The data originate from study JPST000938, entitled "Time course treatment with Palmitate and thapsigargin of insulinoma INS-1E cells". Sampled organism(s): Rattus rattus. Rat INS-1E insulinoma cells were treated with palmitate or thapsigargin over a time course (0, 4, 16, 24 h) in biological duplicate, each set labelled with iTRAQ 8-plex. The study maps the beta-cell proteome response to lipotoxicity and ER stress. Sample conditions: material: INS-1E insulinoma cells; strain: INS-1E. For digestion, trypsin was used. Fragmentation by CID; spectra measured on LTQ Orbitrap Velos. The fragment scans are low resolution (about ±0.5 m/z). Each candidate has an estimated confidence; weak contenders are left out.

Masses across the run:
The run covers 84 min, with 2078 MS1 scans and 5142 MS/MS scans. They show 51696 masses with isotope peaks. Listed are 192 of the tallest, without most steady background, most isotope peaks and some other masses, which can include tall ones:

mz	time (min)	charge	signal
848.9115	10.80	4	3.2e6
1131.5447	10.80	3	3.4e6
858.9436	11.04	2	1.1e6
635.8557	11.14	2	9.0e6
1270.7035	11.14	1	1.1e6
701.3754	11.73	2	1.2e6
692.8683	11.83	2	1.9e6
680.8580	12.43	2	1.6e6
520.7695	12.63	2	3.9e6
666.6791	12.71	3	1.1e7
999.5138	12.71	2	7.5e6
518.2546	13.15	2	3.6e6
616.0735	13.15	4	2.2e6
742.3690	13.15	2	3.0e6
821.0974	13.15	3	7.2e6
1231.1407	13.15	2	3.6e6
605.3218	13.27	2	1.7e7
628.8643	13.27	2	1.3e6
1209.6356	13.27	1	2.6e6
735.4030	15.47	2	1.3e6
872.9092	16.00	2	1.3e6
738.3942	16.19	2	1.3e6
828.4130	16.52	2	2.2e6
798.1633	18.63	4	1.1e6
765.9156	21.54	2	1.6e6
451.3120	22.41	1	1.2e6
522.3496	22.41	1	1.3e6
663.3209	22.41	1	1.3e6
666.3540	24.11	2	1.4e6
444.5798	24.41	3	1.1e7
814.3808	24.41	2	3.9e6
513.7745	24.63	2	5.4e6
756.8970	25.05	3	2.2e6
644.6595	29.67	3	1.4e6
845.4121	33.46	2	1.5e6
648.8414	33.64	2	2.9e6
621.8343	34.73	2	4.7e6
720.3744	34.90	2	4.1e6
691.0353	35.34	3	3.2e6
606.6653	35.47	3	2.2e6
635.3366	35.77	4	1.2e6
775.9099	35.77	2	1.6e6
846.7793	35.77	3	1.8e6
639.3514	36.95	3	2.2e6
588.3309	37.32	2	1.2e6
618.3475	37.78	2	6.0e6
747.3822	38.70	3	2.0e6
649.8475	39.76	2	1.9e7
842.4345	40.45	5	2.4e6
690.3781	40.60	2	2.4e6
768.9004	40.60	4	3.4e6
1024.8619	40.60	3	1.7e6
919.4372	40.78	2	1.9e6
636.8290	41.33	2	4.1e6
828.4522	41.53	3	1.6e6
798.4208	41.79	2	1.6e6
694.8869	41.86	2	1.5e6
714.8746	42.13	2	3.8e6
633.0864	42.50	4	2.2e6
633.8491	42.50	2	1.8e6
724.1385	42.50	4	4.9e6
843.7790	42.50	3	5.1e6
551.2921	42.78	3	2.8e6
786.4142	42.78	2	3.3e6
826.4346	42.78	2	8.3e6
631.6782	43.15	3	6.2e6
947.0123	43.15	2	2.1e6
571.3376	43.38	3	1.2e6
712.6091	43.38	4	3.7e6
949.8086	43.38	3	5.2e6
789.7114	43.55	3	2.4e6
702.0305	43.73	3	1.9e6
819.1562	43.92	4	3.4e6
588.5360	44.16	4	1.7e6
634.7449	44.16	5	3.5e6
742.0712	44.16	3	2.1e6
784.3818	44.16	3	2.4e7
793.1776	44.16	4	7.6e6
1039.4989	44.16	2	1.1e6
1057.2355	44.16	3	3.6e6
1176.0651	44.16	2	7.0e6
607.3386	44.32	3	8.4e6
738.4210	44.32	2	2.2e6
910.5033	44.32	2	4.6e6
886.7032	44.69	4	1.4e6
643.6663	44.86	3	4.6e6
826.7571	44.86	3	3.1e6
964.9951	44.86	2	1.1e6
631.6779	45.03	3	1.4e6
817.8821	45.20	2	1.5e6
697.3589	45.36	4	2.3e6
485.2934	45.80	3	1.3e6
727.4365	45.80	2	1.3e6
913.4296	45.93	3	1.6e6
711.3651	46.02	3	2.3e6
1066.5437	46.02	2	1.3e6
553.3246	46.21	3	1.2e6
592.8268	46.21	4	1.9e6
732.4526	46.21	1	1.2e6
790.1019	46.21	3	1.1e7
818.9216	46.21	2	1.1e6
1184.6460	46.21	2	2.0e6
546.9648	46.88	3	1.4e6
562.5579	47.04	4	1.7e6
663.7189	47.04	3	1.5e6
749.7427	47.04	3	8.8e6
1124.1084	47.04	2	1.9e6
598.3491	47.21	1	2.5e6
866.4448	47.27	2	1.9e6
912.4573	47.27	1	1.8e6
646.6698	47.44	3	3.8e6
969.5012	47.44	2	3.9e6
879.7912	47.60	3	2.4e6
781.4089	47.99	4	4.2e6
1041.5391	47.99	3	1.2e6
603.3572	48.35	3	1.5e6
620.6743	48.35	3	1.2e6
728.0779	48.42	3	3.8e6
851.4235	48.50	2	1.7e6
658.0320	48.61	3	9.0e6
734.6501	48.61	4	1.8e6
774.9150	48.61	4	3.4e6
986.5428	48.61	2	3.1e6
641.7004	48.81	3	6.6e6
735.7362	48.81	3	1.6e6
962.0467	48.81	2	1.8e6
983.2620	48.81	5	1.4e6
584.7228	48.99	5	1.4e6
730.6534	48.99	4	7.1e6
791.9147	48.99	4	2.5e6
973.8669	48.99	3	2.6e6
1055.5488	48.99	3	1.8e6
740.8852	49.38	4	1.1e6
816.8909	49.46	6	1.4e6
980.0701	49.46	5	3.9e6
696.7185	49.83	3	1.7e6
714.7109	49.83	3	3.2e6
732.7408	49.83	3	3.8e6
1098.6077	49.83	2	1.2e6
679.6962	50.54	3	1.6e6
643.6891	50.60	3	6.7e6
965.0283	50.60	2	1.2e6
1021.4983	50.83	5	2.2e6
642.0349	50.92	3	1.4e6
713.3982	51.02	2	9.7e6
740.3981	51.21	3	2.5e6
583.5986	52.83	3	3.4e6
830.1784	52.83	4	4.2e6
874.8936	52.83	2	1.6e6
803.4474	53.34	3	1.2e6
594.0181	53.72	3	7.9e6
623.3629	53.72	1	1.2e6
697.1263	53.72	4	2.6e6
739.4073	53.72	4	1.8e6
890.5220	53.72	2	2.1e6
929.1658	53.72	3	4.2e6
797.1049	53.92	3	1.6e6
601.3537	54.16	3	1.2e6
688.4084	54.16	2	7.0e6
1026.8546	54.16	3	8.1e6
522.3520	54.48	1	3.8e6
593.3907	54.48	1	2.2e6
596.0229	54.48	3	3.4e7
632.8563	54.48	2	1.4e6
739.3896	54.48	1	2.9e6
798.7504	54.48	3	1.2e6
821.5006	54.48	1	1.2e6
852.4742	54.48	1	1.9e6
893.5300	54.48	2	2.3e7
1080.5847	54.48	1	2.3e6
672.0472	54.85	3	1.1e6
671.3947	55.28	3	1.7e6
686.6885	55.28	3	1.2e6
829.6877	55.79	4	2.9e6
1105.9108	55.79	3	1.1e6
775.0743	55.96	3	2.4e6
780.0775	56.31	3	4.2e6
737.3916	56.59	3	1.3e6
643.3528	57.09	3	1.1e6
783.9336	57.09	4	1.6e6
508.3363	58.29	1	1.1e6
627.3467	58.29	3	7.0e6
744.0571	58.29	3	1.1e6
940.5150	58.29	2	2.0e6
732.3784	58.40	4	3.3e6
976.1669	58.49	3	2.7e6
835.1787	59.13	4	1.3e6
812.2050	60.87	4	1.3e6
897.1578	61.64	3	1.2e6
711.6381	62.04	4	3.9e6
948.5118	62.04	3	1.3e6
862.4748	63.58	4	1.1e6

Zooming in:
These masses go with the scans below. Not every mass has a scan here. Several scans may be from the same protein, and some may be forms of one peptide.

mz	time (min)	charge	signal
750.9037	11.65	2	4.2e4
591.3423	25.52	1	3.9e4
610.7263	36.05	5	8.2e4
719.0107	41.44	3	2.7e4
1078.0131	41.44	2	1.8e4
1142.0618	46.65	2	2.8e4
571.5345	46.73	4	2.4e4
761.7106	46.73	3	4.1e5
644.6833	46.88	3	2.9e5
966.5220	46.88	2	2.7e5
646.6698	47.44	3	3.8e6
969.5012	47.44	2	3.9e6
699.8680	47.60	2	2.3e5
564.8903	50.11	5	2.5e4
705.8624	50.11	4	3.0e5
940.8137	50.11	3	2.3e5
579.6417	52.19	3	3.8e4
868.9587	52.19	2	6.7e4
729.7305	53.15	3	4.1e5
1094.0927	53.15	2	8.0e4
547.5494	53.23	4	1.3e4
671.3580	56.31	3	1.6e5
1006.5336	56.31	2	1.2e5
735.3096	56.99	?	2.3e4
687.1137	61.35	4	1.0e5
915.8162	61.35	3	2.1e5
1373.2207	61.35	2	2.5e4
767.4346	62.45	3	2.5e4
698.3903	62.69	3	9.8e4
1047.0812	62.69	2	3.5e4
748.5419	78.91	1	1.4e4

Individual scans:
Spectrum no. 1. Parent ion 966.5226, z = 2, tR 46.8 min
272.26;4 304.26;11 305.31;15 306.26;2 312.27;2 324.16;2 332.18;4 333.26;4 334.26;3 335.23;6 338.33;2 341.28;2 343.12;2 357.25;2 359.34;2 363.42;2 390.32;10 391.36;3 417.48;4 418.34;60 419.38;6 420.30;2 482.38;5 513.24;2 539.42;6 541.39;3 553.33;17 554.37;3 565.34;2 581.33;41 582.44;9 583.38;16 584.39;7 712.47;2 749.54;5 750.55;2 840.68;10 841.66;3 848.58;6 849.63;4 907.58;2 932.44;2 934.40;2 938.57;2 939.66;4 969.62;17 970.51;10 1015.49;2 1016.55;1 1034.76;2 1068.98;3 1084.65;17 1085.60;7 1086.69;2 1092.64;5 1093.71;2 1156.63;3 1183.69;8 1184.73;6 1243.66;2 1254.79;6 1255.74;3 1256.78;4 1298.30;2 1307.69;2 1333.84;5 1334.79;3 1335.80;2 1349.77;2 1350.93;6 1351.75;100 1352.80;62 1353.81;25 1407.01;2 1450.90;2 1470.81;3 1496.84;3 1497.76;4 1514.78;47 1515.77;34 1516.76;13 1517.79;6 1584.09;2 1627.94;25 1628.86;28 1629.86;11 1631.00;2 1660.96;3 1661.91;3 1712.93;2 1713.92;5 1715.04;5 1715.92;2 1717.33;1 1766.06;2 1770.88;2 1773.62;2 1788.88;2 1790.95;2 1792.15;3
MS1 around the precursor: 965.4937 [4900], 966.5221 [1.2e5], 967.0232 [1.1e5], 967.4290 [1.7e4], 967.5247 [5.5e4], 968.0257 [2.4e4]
Plausible peptides: {"[iTRAQ8plex]-LYPAVDEQETPLPR": "99%"}
Annotation:
* 272.26 = y2
* 482.38 = y4
* 583.38 = y5
* 712.47 = y6
* 840.68 = y7
* 969.62 = y8
* 1084.65 = y9
* 1183.69 = y10
* 1254.79 = y11
* 1351.75 = y12
* 1514.78 = y13
* 418.34 = b1
* 581.33 = b2
* 749.54 = b4
* 848.58 = b5
* 1092.64 = b7
* 1349.77 = b9
* 1660.96 = b12
* 565.34 = y5-H2O
* 1333.84 = y12-H2O
* 1496.84 = y13-H2O
* 1497.76 = y13-NH3
* 390.32 = a1
* 553.33 = a2
* 419.38 = b1+i
* 582.44 = b2+i
* 584.39 = y5+i
* 750.55 = b4+i
* 841.66 = y7+i
* 849.63 = b5+i
* 970.51 = y8+i
* 1085.60 = y9+i
* 1093.71 = b7+i
* 1184.73 = y10+i
* 1255.74 = y11+i
* 1352.80 = y12+i
* 1515.77 = y13+i
* 1661.91 = b12+i

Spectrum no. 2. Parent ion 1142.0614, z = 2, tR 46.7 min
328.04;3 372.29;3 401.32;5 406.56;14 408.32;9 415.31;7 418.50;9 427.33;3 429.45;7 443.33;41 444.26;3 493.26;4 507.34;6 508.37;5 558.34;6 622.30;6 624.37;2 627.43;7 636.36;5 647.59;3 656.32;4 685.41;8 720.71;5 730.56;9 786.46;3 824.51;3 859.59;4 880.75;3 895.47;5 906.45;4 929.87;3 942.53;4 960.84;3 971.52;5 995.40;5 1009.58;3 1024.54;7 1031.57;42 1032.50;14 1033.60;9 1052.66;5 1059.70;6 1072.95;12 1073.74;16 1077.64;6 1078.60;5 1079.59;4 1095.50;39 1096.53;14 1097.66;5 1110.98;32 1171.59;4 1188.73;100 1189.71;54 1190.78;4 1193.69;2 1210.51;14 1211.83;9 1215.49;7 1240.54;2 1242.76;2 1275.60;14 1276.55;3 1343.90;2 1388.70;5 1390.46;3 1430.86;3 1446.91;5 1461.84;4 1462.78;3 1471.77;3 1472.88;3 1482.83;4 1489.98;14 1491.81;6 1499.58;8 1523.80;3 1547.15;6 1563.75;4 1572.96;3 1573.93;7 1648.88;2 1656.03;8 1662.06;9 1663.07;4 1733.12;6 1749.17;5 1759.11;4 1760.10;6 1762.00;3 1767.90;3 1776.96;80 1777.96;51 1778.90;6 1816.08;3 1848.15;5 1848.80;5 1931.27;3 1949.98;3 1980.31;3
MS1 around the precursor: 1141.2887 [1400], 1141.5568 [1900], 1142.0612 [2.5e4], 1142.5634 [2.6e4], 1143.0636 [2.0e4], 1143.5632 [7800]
Plausible peptides: {"[iTRAQ8plex]-LQRELEDATETADAM[Oxidation]NR": "99%"}
Annotation:
* 507.34 = y4
* 622.30 = y5
* 1024.54 = y9
* 1095.50 = y10
* 1210.51 = y11
* 418.50 = b1
* 1073.74 = b6
* 1188.73 = b7
* 1489.98 = b10
* 1662.06 = b12
* 1776.96 = b13
* 1848.15 = b14
* 906.45 = y8-NH3
* 1077.64 = y10-H2O
* 1563.75 = y14-H2O
* 1848.80 = y16-NH3
* 685.41 = b3-NH3
* 1171.59 = b7-NH3
* 1242.76 = b8-NH3
* 1343.90 = b9-NH3
* 1471.77 = b10-H2O
* 1572.96 = b11-H2O
* 1573.93 = b11-NH3
* 1759.11 = b13-H2O
* 1461.84 = a10
* 1096.53 = y10+i
* 1189.71 = b7+i
* 1663.07 = b12+i
* 1777.96 = b13+i

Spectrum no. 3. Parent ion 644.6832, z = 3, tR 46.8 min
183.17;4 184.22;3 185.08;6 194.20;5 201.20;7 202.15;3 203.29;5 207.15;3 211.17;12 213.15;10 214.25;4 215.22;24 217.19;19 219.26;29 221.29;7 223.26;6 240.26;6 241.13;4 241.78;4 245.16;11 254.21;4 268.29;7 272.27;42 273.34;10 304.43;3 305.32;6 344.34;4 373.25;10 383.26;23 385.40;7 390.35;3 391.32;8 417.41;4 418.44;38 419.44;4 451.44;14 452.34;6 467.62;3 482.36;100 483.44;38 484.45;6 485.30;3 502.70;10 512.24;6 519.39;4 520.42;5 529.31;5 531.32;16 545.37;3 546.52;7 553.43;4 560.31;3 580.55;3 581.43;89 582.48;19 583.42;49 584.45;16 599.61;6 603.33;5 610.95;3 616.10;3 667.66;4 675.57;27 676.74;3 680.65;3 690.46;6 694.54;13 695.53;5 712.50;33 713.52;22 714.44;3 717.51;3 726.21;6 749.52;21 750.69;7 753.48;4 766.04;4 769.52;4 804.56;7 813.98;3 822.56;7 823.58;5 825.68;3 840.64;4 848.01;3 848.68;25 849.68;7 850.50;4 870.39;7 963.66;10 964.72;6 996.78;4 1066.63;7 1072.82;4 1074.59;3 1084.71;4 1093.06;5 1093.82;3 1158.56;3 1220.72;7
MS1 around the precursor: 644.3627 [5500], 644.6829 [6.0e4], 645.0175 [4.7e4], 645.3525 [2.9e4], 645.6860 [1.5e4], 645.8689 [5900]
The same neutral mass as scan 1, at another charge and at about the same time. Recurring here: scan 1's b4, b5, y2, y4, y5, y6, y7 and y9.
Plausible peptides: {"[iTRAQ8plex]-LYPAVDEQETPLPR": "99%"}
Annotation:
* 272.27 = y2
* 385.40 = y3
* 482.36 = y4
* 583.42 = y5
* 712.50 = y6
* 840.64 = y7
* 1084.71 = y9
* 418.44 = b1
* 581.43 = b2
* 749.52 = b4
* 848.68 = b5
* 963.66 = b6
* 1220.72 = b8
* 610.95 = b8²⁺
* 675.57 = b9²⁺
* 254.21 = y2-H2O
* 694.54 = y6-H2O
* 390.35 = a1
* 553.43 = a2
* 419.44 = b1+i
* 483.44 = y4+i
* 582.48 = b2+i
* 584.45 = y5+i
* 750.69 = b4+i
* 849.68 = b5+i
* 964.72 = b6+i

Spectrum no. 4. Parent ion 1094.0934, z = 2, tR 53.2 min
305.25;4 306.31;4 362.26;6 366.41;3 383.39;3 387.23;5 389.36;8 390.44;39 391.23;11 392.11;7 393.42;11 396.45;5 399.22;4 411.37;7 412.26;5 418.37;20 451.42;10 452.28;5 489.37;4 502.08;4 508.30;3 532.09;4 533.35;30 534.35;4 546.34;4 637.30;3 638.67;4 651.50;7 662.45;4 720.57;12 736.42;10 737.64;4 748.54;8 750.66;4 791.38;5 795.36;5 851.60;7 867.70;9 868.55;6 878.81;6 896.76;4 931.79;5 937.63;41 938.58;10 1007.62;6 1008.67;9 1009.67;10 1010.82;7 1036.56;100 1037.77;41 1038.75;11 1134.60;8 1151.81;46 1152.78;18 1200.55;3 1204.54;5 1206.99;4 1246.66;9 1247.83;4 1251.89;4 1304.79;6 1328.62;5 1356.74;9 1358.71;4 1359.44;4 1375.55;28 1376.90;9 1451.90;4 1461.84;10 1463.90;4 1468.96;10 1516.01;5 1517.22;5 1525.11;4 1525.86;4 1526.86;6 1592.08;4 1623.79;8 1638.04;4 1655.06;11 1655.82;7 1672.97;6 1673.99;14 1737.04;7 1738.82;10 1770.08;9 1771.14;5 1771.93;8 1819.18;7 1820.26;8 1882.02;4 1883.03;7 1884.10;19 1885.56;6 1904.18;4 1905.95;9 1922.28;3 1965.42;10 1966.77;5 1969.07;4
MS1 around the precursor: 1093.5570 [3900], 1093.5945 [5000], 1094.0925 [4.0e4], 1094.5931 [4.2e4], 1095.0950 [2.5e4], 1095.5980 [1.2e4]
Plausible peptides: {"[iTRAQ8plex]-LDEGW[Dioxidation]VPLETM[Oxidation]IK[iTRAQ8plex]": "90%"}
Annotation:
* 451.42 = y1
* 1151.81 = y7
* 1468.96 = y9
* 1655.06 = y11
* 1770.08 = y12
* 418.37 = b1
* 533.35 = b2
* 662.45 = b3
* 937.63 = b5
* 1036.56 = b6
* 1246.66 = b8
* 1623.79 = b11
* 1737.04 = b12
* 1451.90 = y9-NH3
* 1638.04 = y11-NH3
* 390.44 = a1
* 1008.67 = a6
* 534.35 = b2+i
* 938.58 = b5+i
* 1152.78 = y7+i
* 1247.83 = b8+i
* 1771.14 = y12+i

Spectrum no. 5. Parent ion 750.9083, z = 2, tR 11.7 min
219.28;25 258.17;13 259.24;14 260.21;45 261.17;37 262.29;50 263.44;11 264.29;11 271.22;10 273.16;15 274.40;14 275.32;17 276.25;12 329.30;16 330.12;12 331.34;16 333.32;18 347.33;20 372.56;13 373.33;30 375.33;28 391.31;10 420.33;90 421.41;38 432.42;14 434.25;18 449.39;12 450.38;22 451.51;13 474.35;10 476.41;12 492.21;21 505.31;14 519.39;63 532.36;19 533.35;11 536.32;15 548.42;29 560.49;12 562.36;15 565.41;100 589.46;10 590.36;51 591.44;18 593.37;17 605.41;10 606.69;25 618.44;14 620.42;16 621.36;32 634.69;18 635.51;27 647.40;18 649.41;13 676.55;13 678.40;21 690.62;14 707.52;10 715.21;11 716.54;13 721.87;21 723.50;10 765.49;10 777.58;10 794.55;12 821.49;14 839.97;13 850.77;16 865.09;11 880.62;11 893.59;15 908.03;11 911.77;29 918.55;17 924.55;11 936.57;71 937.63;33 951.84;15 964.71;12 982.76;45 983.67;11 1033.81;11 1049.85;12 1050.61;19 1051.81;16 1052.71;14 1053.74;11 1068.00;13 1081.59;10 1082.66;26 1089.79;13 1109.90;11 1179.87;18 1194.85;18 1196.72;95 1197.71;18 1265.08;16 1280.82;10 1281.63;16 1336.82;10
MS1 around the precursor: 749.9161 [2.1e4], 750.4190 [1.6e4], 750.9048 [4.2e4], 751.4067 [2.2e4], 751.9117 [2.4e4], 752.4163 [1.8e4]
Plausible peptides: {"[iTRAQ8plex]-DVAGSSDNK[iTRAQ8plex]": "99%"}
Annotation:
* 565.41 = y2
* 982.76 = y7
* 1081.59 = y8
* 420.33 = b1
* 519.39 = b2
* 590.36 = b3
* 647.40 = b4
* 821.49 = b6
* 936.57 = b7
* 1050.61 = b8
* 548.42 = y2-NH3
* 893.59 = y6-H2O
* 918.55 = b7-H2O
* 562.36 = a3
* 591.44 = b3+i
* 937.63 = b7+i
* 983.67 = y7+i
* 1051.81 = b8+i

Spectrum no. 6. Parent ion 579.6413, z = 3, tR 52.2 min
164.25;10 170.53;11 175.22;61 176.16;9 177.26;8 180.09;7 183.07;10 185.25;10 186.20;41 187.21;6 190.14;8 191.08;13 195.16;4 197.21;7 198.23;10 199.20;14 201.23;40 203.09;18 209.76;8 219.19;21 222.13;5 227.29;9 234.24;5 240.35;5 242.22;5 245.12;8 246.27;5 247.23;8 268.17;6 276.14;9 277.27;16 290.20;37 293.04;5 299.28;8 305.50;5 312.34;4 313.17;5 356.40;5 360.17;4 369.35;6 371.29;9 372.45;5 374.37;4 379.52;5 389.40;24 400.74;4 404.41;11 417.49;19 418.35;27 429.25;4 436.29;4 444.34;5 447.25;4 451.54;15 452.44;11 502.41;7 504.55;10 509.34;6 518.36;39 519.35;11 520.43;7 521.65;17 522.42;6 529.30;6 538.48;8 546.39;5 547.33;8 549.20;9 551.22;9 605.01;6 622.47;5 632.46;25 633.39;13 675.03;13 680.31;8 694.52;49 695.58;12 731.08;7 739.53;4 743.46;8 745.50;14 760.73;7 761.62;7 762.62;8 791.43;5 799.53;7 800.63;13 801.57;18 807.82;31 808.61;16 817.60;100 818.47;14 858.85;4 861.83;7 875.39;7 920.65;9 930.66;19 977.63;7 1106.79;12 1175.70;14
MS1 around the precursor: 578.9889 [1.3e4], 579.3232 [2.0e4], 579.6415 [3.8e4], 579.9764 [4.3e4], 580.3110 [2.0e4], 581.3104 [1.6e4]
Plausible peptides: {"[iTRAQ8plex]-IM[Oxidation]ELLGQNEVDR": "99%"}
Annotation:
* 175.22 = y1
* 290.20 = y2
* 389.40 = y3
* 518.36 = y4
* 632.46 = y5
* 817.60 = y7
* 930.66 = y8
* 418.35 = b1
* 694.52 = b3
* 807.82 = b4
* 920.65 = b5
* 977.63 = b6
* 675.03 = b9²⁺
* 371.29 = y3-H2O
* 519.35 = y4+i
* 633.39 = y5+i
* 695.58 = b3+i
* 818.47 = y7+i

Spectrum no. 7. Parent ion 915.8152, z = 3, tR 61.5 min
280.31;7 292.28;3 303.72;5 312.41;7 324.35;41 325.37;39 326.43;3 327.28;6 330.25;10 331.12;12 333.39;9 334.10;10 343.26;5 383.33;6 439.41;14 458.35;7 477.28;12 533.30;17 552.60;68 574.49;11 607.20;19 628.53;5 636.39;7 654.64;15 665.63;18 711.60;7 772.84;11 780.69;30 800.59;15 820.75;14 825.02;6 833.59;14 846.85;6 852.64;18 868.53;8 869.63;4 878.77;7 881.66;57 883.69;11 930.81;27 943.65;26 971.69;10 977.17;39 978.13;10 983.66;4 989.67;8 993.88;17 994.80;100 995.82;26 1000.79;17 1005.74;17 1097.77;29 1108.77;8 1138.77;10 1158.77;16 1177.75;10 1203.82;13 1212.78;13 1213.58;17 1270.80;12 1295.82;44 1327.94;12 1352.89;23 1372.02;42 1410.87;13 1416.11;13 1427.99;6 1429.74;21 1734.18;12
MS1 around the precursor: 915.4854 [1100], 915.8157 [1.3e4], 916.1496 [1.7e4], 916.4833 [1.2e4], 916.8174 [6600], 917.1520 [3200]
Plausible peptides: {"[iTRAQ8plex]-IW[Dioxidation]C[Carbamidomethyl]FGPDGTGPNILTDITK[iTRAQ8plex]": "85%"}
Annotation:
* 552.60 = y2
* 665.63 = y3
* 333.39 = y3²⁺
* 780.69 = y4
* 881.66 = y5
* 994.80 = y6
* 825.02 = y13²⁺
* 943.65 = b4
* 1000.79 = b5
* 1212.78 = b7
* 607.20 = b7²⁺
* 1427.99 = b10
* 1203.82 = y8-H2O
* 1097.77 = b6 or b17²⁺
* 995.82 = y6+i

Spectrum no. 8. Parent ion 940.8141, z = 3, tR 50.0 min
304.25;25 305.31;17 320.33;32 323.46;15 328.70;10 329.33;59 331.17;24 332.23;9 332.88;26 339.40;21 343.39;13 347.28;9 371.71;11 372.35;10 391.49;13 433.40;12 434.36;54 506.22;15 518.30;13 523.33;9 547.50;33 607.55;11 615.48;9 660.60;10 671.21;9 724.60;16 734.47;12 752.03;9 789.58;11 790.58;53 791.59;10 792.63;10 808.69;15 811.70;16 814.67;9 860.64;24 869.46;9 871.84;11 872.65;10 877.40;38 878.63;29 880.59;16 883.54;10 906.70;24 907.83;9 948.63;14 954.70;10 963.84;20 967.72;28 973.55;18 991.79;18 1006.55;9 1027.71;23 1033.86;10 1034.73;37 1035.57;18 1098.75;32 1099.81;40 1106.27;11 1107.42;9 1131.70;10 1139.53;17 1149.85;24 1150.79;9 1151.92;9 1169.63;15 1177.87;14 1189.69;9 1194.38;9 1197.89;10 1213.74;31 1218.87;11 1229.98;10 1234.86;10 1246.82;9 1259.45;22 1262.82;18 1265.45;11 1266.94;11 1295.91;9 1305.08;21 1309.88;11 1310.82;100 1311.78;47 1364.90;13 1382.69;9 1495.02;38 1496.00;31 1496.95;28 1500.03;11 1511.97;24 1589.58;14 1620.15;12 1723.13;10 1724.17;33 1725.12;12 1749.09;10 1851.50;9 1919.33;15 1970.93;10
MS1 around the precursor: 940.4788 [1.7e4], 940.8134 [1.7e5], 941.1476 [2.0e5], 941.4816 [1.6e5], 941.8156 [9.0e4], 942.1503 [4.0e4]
Plausible peptides: {"[iTRAQ8plex]-ELGGESNFGDALLDAGESM[Oxidation]K[iTRAQ8plex]R": "99%"}
Annotation:
* 607.55 = y2
* 1027.71 = y6
* 1098.75 = y7
* 1213.74 = y8
* 1194.38 = y20²⁺
* 434.36 = b1
* 547.50 = b2
* 790.58 = b5
* 991.79 = b7
* 1310.82 = b10
* 1495.02 = b12
* 1723.13 = b14
* 791.59 = b5+i
* 1311.78 = b10+i
* 1496.00 = b12+i

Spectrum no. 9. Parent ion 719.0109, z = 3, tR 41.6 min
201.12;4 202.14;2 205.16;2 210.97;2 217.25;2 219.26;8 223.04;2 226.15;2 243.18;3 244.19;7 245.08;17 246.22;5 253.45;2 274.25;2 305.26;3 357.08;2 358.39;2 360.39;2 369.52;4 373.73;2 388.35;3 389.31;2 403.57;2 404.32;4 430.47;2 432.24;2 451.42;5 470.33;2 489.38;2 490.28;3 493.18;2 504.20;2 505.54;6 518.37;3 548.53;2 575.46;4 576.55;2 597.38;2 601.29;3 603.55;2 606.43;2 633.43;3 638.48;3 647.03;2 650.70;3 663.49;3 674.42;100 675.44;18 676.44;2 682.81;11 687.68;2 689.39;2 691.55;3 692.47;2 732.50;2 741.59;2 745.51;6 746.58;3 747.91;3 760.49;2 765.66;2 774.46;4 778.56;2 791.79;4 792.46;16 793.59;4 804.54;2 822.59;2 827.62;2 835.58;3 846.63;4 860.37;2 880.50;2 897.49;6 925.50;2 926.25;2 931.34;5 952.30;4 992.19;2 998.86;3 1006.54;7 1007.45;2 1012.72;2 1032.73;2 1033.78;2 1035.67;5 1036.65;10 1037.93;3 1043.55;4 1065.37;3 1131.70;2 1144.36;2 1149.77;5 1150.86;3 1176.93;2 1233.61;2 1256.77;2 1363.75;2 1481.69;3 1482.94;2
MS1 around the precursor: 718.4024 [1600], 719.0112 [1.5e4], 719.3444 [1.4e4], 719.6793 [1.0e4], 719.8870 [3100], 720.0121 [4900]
Plausible peptides: {"[Acetyl]-SDDK[iTRAQ8plex]PFLC[Carbamidomethyl]TAPGC[Carbamidomethyl]GQR": "99%"}
Annotation:
* 674.42 = y6
* 745.51 = y7
* 846.63 = y8
* 1006.54 = y9
* 1363.75 = y12
* 682.81 = y12²⁺
* 245.08 = b2
* 792.46 = b4
* 1036.65 = b6
* 1149.77 = b7
* 575.46 = b7²⁺
* 741.59 = b10²⁺
* 774.46 = b4-H2O
* 1131.70 = b7-H2O
* 217.25 = a2
* 675.44 = y6+i
* 746.58 = y7+i
* 793.59 = b4+i
* 1007.45 = y9+i
* 1150.86 = b7+i

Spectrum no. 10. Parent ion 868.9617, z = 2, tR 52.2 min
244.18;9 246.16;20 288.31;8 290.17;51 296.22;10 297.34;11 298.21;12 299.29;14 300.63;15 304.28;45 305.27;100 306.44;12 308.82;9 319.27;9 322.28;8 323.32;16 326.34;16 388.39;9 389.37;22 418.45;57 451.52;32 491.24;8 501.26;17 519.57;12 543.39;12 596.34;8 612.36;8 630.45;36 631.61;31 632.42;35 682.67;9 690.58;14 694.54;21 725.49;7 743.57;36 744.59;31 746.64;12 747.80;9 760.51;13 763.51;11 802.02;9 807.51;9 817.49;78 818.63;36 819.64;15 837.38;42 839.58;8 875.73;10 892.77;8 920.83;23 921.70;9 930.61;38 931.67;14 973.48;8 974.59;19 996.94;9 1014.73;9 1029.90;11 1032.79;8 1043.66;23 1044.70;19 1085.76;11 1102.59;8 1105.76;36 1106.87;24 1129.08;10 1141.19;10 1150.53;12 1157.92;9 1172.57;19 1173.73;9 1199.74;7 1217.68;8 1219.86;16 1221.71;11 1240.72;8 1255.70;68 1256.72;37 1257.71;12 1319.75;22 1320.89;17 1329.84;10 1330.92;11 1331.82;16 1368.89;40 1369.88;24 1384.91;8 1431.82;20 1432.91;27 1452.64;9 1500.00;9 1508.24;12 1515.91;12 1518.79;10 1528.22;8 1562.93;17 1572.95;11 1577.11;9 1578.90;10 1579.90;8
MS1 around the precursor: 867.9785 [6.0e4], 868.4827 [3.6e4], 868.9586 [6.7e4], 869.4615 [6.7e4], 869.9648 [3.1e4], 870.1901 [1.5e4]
Same neutral mass as scan 6, in a different charge state and at about the same time. Shared peaks include scan 6's b1, b3, b4, y2, y3, y5, y7 and y8.
Plausible peptides: {"[iTRAQ8plex]-IM[Oxidation]ELLGQNEVDR": "99%"}
Annotation:
* 290.17 = y2
* 389.37 = y3
* 632.42 = y5
* 760.51 = y6
* 817.49 = y7
* 930.61 = y8
* 1043.66 = y9
* 1172.57 = y10
* 1319.75 = y11
* 418.45 = b1
* 694.54 = b3
* 807.51 = b4
* 1105.76 = b7
* 1219.86 = b8
* 1562.93 = b11
* 1331.82 = b9-NH3
* 892.77 = a5
* 818.63 = y7+i
* 931.67 = y8+i
* 1044.70 = y9+i
* 1106.87 = b7+i
* 1173.73 = y10+i
* 1320.89 = y11+i

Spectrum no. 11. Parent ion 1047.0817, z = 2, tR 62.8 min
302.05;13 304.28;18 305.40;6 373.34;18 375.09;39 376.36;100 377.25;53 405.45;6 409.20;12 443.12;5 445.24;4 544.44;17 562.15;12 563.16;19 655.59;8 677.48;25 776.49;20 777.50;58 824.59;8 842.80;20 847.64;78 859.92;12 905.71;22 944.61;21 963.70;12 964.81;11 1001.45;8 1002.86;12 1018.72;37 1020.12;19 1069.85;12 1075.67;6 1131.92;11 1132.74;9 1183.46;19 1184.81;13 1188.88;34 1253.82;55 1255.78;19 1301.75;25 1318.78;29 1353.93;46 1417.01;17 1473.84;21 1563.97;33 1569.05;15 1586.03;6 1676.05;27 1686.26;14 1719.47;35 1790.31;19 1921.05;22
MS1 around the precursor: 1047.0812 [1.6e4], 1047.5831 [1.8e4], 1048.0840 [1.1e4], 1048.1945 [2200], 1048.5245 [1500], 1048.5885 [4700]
Plausible peptides: {"[iTRAQ8plex]-ASVDVADLIGLNLVM[Oxidation]SR": "99%"}
Annotation:
* 409.20 = y3
* 905.71 = y8
* 1018.72 = y9
* 1131.92 = y10
* 1417.01 = y13
* 859.92 = y16²⁺
* 376.36 = b1
* 677.48 = b4
* 776.49 = b5
* 847.64 = b6
* 1075.67 = b8
* 1188.88 = b9
* 1586.03 = b13
* 544.44 = b3-H2O
* 944.61 = b7-H2O
* 1569.05 = b13-NH3
* 1132.74 = y10+i

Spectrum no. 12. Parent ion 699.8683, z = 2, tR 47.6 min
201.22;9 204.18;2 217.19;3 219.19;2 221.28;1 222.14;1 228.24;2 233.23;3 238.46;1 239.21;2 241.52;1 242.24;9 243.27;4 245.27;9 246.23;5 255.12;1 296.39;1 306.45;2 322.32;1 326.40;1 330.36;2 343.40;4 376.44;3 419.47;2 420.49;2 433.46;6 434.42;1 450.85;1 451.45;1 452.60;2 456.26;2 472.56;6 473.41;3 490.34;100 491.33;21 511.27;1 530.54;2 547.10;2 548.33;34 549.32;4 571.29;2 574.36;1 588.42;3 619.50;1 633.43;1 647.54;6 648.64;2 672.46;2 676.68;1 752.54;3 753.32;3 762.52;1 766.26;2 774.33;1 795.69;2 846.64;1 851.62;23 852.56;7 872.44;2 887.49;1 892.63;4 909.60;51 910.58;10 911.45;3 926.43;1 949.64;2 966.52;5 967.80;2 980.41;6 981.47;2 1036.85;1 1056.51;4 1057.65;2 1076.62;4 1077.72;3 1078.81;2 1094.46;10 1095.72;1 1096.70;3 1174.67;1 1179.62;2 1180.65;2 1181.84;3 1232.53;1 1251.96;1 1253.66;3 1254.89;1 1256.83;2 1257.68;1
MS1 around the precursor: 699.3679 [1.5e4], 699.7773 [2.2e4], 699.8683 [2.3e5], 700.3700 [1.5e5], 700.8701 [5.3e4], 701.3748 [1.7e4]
Plausible peptides: {"[iTRAQ8plex]-QDVFDFPAR": "99%"}
Annotation:
* 343.40 = y3
* 490.34 = y4
* 752.54 = y6
* 851.62 = y7
* 966.52 = y8
* 433.46 = b1
* 548.33 = b2
* 647.54 = b3
* 909.60 = b5
* 1056.51 = b6
* 588.42 = y5-NH3
* 949.64 = y8-NH3
* 530.54 = b2-H2O
* 892.63 = b5-NH3
* 434.42 = b1+i
* 491.33 = y4+i
* 549.32 = b2+i
* 648.64 = b3+i
* 852.56 = y7+i
* 910.58 = b5+i
* 1057.65 = b6+i

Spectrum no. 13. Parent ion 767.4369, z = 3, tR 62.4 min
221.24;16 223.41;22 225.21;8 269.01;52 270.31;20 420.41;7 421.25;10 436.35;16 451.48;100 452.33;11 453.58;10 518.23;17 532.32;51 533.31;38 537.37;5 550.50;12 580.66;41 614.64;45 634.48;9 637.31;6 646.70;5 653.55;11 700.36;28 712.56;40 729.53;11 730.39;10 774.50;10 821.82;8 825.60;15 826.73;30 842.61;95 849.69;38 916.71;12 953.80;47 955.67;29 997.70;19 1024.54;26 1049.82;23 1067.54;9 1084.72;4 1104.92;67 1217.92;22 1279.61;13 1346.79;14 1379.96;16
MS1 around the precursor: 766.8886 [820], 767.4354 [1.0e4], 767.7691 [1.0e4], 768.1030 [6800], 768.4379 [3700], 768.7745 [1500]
Plausible peptides: no reliable match

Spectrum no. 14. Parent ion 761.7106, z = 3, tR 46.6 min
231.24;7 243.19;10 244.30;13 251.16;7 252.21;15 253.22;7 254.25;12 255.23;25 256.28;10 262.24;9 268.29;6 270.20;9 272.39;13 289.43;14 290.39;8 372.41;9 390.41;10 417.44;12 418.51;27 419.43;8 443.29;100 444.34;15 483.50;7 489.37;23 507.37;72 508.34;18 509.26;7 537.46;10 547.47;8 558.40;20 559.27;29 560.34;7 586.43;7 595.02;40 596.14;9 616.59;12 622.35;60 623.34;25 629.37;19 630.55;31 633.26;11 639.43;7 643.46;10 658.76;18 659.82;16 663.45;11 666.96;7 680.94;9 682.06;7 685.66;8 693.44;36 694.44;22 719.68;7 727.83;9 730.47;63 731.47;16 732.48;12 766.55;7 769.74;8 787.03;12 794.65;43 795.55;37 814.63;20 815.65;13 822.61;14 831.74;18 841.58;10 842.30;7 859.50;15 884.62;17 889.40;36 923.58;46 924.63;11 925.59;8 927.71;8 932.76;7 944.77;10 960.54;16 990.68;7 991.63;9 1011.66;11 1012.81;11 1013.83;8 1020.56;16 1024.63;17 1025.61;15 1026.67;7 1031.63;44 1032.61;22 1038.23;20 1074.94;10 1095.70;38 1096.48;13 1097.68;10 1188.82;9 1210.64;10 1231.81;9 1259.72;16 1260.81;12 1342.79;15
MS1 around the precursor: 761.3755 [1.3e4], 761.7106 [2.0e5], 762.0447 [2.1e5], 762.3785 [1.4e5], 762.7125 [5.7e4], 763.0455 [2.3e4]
Same neutral mass as scan 2, in a different charge state and at about the same time. Recurring here: scan 2's b1, b7, y4, y5, y9, y10 and y11.
Plausible peptides: {"[iTRAQ8plex]-LQRELEDATETADAM[Oxidation]NR": "99%"}
Annotation:
* 289.43 = y2
* 507.37 = y4
* 254.25 = y4²⁺
* 622.35 = y5
* 693.44 = y6
* 794.65 = y7
* 923.58 = y8
* 1024.63 = y9
* 1095.70 = y10
* 1210.64 = y11
* 418.51 = b1
* 944.77 = b5
* 537.46 = b6²⁺
* 1188.82 = b7
* 595.02 = b7²⁺
* 630.55 = b8²⁺
* 889.40 = b13²⁺
* 489.37 = y4-H2O
* 685.66 = b3-NH3
* 814.63 = b4-NH3
* 927.71 = b5-NH3
* 822.61 = b12-H2O²⁺
* 390.41 = a1
* 831.74 = b4 or b12²⁺
* 508.34 = y4+i
* 623.34 = y5+i
* 815.65 = b4-NH3+i

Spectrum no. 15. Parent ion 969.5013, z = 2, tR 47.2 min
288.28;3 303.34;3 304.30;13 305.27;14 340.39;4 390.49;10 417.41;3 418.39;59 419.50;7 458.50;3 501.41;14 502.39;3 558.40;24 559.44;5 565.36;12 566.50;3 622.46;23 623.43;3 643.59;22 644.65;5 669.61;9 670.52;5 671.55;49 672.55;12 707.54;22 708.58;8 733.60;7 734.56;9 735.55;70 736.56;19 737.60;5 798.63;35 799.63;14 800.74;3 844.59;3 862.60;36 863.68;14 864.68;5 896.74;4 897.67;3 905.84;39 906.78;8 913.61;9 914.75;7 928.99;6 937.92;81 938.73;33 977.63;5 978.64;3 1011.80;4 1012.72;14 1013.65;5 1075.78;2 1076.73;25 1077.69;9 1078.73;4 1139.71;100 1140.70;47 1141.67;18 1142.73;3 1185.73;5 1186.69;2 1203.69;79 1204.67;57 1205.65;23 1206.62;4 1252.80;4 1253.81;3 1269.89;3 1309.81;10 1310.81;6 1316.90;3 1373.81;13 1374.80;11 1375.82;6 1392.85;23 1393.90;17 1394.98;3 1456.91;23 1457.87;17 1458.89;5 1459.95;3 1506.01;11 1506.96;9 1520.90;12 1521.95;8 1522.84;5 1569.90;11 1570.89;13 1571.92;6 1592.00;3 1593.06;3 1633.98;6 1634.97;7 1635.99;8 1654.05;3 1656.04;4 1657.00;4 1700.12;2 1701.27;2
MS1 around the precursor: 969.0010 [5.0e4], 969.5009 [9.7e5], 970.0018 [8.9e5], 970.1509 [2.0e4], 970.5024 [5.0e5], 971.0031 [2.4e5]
Plausible peptides: {"[iTRAQ8plex]-IM[Oxidation]GIPEDEQM[Oxidation]GLLR": "99%"}
Annotation:
* 288.28 = y2
* 458.50 = y4
* 733.60 = y6
* 862.60 = y7
* 977.63 = y8
* 1203.69 = y10
* 1373.81 = y12
* 1520.90 = y13
* 418.39 = b1
* 565.36 = b2
* 622.46 = b3
* 735.55 = b4
* 1076.73 = b7
* 844.59 = y7-H2O
* 1185.73 = y10-H2O
* 1633.98 = b12-NH3
* 390.49 = a1
* 707.54 = a4
* 419.50 = b1+i
* 566.50 = b2+i
* 623.43 = b3+i
* 736.56 = b4+i
* 863.68 = y7+i
* 978.64 = y8+i
* 1077.69 = b7+i
* 1204.67 = y10+i
* 1374.80 = y12+i
* 1521.95 = y13+i
* 1634.97 = b12-NH3+i

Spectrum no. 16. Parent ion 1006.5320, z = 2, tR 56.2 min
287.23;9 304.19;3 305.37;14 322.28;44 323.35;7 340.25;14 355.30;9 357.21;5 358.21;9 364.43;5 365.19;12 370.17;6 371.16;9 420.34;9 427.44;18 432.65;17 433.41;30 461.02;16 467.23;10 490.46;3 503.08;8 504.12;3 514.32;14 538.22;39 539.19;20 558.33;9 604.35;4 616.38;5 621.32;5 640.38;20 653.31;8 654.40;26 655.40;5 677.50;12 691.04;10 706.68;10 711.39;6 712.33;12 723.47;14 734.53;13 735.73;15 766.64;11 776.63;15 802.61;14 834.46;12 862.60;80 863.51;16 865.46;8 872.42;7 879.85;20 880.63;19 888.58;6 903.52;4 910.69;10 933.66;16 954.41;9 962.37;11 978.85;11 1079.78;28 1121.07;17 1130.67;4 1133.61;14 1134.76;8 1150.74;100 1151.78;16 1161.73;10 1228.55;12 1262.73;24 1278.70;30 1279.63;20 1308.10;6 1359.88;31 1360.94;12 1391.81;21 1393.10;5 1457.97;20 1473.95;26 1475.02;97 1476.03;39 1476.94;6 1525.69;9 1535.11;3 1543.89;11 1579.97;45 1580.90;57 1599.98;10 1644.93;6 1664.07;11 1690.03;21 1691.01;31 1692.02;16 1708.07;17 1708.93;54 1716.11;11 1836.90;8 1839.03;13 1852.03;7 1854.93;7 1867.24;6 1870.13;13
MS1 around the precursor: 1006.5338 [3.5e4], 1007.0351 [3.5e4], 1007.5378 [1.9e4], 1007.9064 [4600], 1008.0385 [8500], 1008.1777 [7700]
Plausible peptides: {"[iTRAQ8plex]-QSTLQAAELIDSEFR": "99%"}
Annotation:
* 322.28 = y2
* 538.22 = y4
* 653.31 = y5
* 1079.78 = y9
* 1150.74 = y10
* 1278.70 = y11
* 1391.81 = y12
* 1579.97 = y14
* 433.41 = b1
* 621.32 = b3
* 734.53 = b4
* 862.60 = b5
* 933.66 = b6
* 1359.88 = b10
* 1475.02 = b11
* 1691.01 = b13
* 305.37 = y2-NH3
* 604.35 = b3-NH3
* 1457.97 = b11-NH3
* 1543.89 = b12-H2O
* 1133.61 = b8 or y10-NH3
* 863.51 = b5+i
* 1151.78 = y10+i
* 1279.63 = y11+i
* 1360.94 = b10+i
* 1476.03 = b11+i
* 1692.02 = b13+i

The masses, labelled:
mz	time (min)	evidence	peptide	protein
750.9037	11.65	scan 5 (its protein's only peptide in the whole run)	[iTRAQ8plex]-DVAGSSDNK[iTRAQ8plex]	Zfp407 (rests on one peptide)
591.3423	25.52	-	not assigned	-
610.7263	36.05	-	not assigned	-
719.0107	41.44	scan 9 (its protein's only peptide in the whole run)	[Acetyl]-SDDK[iTRAQ8plex]PFLC[Carbamidomethyl]TAPGC[Carbamidomethyl]GQR	Atf2 (rests on one peptide)
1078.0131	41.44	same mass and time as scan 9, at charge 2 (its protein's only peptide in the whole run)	[Acetyl]-SDDK[iTRAQ8plex]PFLC[Carbamidomethyl]TAPGC[Carbamidomethyl]GQR	Atf2 (rests on one peptide)
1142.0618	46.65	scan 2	[iTRAQ8plex]-LQRELEDATETADAM[Oxidation]NR	Myh9
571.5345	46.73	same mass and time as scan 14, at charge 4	[iTRAQ8plex]-LQRELEDATETADAM[Oxidation]NR	Myh9
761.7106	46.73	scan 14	[iTRAQ8plex]-LQRELEDATETADAM[Oxidation]NR	Myh9
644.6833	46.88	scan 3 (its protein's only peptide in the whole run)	[iTRAQ8plex]-LYPAVDEQETPLPR	Ranbp9 (rests on one peptide)
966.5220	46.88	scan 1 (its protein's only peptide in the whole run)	[iTRAQ8plex]-LYPAVDEQETPLPR	Ranbp9 (rests on one peptide)
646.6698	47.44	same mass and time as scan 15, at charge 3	[iTRAQ8plex]-IM[Oxidation]GIPEDEQM[Oxidation]GLLR	Myh9
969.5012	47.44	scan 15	[iTRAQ8plex]-IM[Oxidation]GIPEDEQM[Oxidation]GLLR	Myh9
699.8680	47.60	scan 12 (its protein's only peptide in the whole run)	[iTRAQ8plex]-QDVFDFPAR	Nup210 (rests on one peptide)
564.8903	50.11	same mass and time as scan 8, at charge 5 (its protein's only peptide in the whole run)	[iTRAQ8plex]-ELGGESNFGDALLDAGESM[Oxidation]K[iTRAQ8plex]R	Sh3gl1 (rests on one peptide)
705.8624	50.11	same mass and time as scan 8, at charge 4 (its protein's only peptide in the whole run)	[iTRAQ8plex]-ELGGESNFGDALLDAGESM[Oxidation]K[iTRAQ8plex]R	Sh3gl1 (rests on one peptide)
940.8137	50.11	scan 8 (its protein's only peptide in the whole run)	[iTRAQ8plex]-ELGGESNFGDALLDAGESM[Oxidation]K[iTRAQ8plex]R	Sh3gl1 (rests on one peptide)
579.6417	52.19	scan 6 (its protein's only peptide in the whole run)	[iTRAQ8plex]-IM[Oxidation]ELLGQNEVDR	Uck1 (rests on one peptide)
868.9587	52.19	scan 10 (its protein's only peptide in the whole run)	[iTRAQ8plex]-IM[Oxidation]ELLGQNEVDR	Uck1 (rests on one peptide)
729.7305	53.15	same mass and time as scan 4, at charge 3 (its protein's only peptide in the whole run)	[iTRAQ8plex]-LDEGW[Dioxidation]VPLETM[Oxidation]IK[iTRAQ8plex]	Ssb (rests on one peptide)
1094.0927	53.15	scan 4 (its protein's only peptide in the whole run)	[iTRAQ8plex]-LDEGW[Dioxidation]VPLETM[Oxidation]IK[iTRAQ8plex]	Ssb (rests on one peptide)
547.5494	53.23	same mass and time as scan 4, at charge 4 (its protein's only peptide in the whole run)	[iTRAQ8plex]-LDEGW[Dioxidation]VPLETM[Oxidation]IK[iTRAQ8plex]	Ssb (rests on one peptide)
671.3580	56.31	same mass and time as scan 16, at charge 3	[iTRAQ8plex]-QSTLQAAELIDSEFR	Btaf1
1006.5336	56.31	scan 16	[iTRAQ8plex]-QSTLQAAELIDSEFR	Btaf1
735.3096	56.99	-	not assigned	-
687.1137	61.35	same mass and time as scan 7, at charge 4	[iTRAQ8plex]-IW[Dioxidation]C[Carbamidomethyl]FGPDGTGPNILTDITK[iTRAQ8plex]	Eef2
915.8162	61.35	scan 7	[iTRAQ8plex]-IW[Dioxidation]C[Carbamidomethyl]FGPDGTGPNILTDITK[iTRAQ8plex]	Eef2
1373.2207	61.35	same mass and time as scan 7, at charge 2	[iTRAQ8plex]-IW[Dioxidation]C[Carbamidomethyl]FGPDGTGPNILTDITK[iTRAQ8plex]	Eef2
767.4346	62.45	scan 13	not assigned	-
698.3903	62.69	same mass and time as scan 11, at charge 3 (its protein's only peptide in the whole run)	[iTRAQ8plex]-ASVDVADLIGLNLVM[Oxidation]SR	Tmem147 (rests on one peptide)
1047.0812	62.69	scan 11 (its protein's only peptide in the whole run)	[iTRAQ8plex]-ASVDVADLIGLNLVM[Oxidation]SR	Tmem147 (rests on one peptide)
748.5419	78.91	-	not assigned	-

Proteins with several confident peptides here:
- Scans 2, 14 and 15: 2 peptides of Myosin-9 (Myh9, Q62812, Rattus norvegicus). These scans cover residues 328-341 and 1897-1913 of its 1961 residues.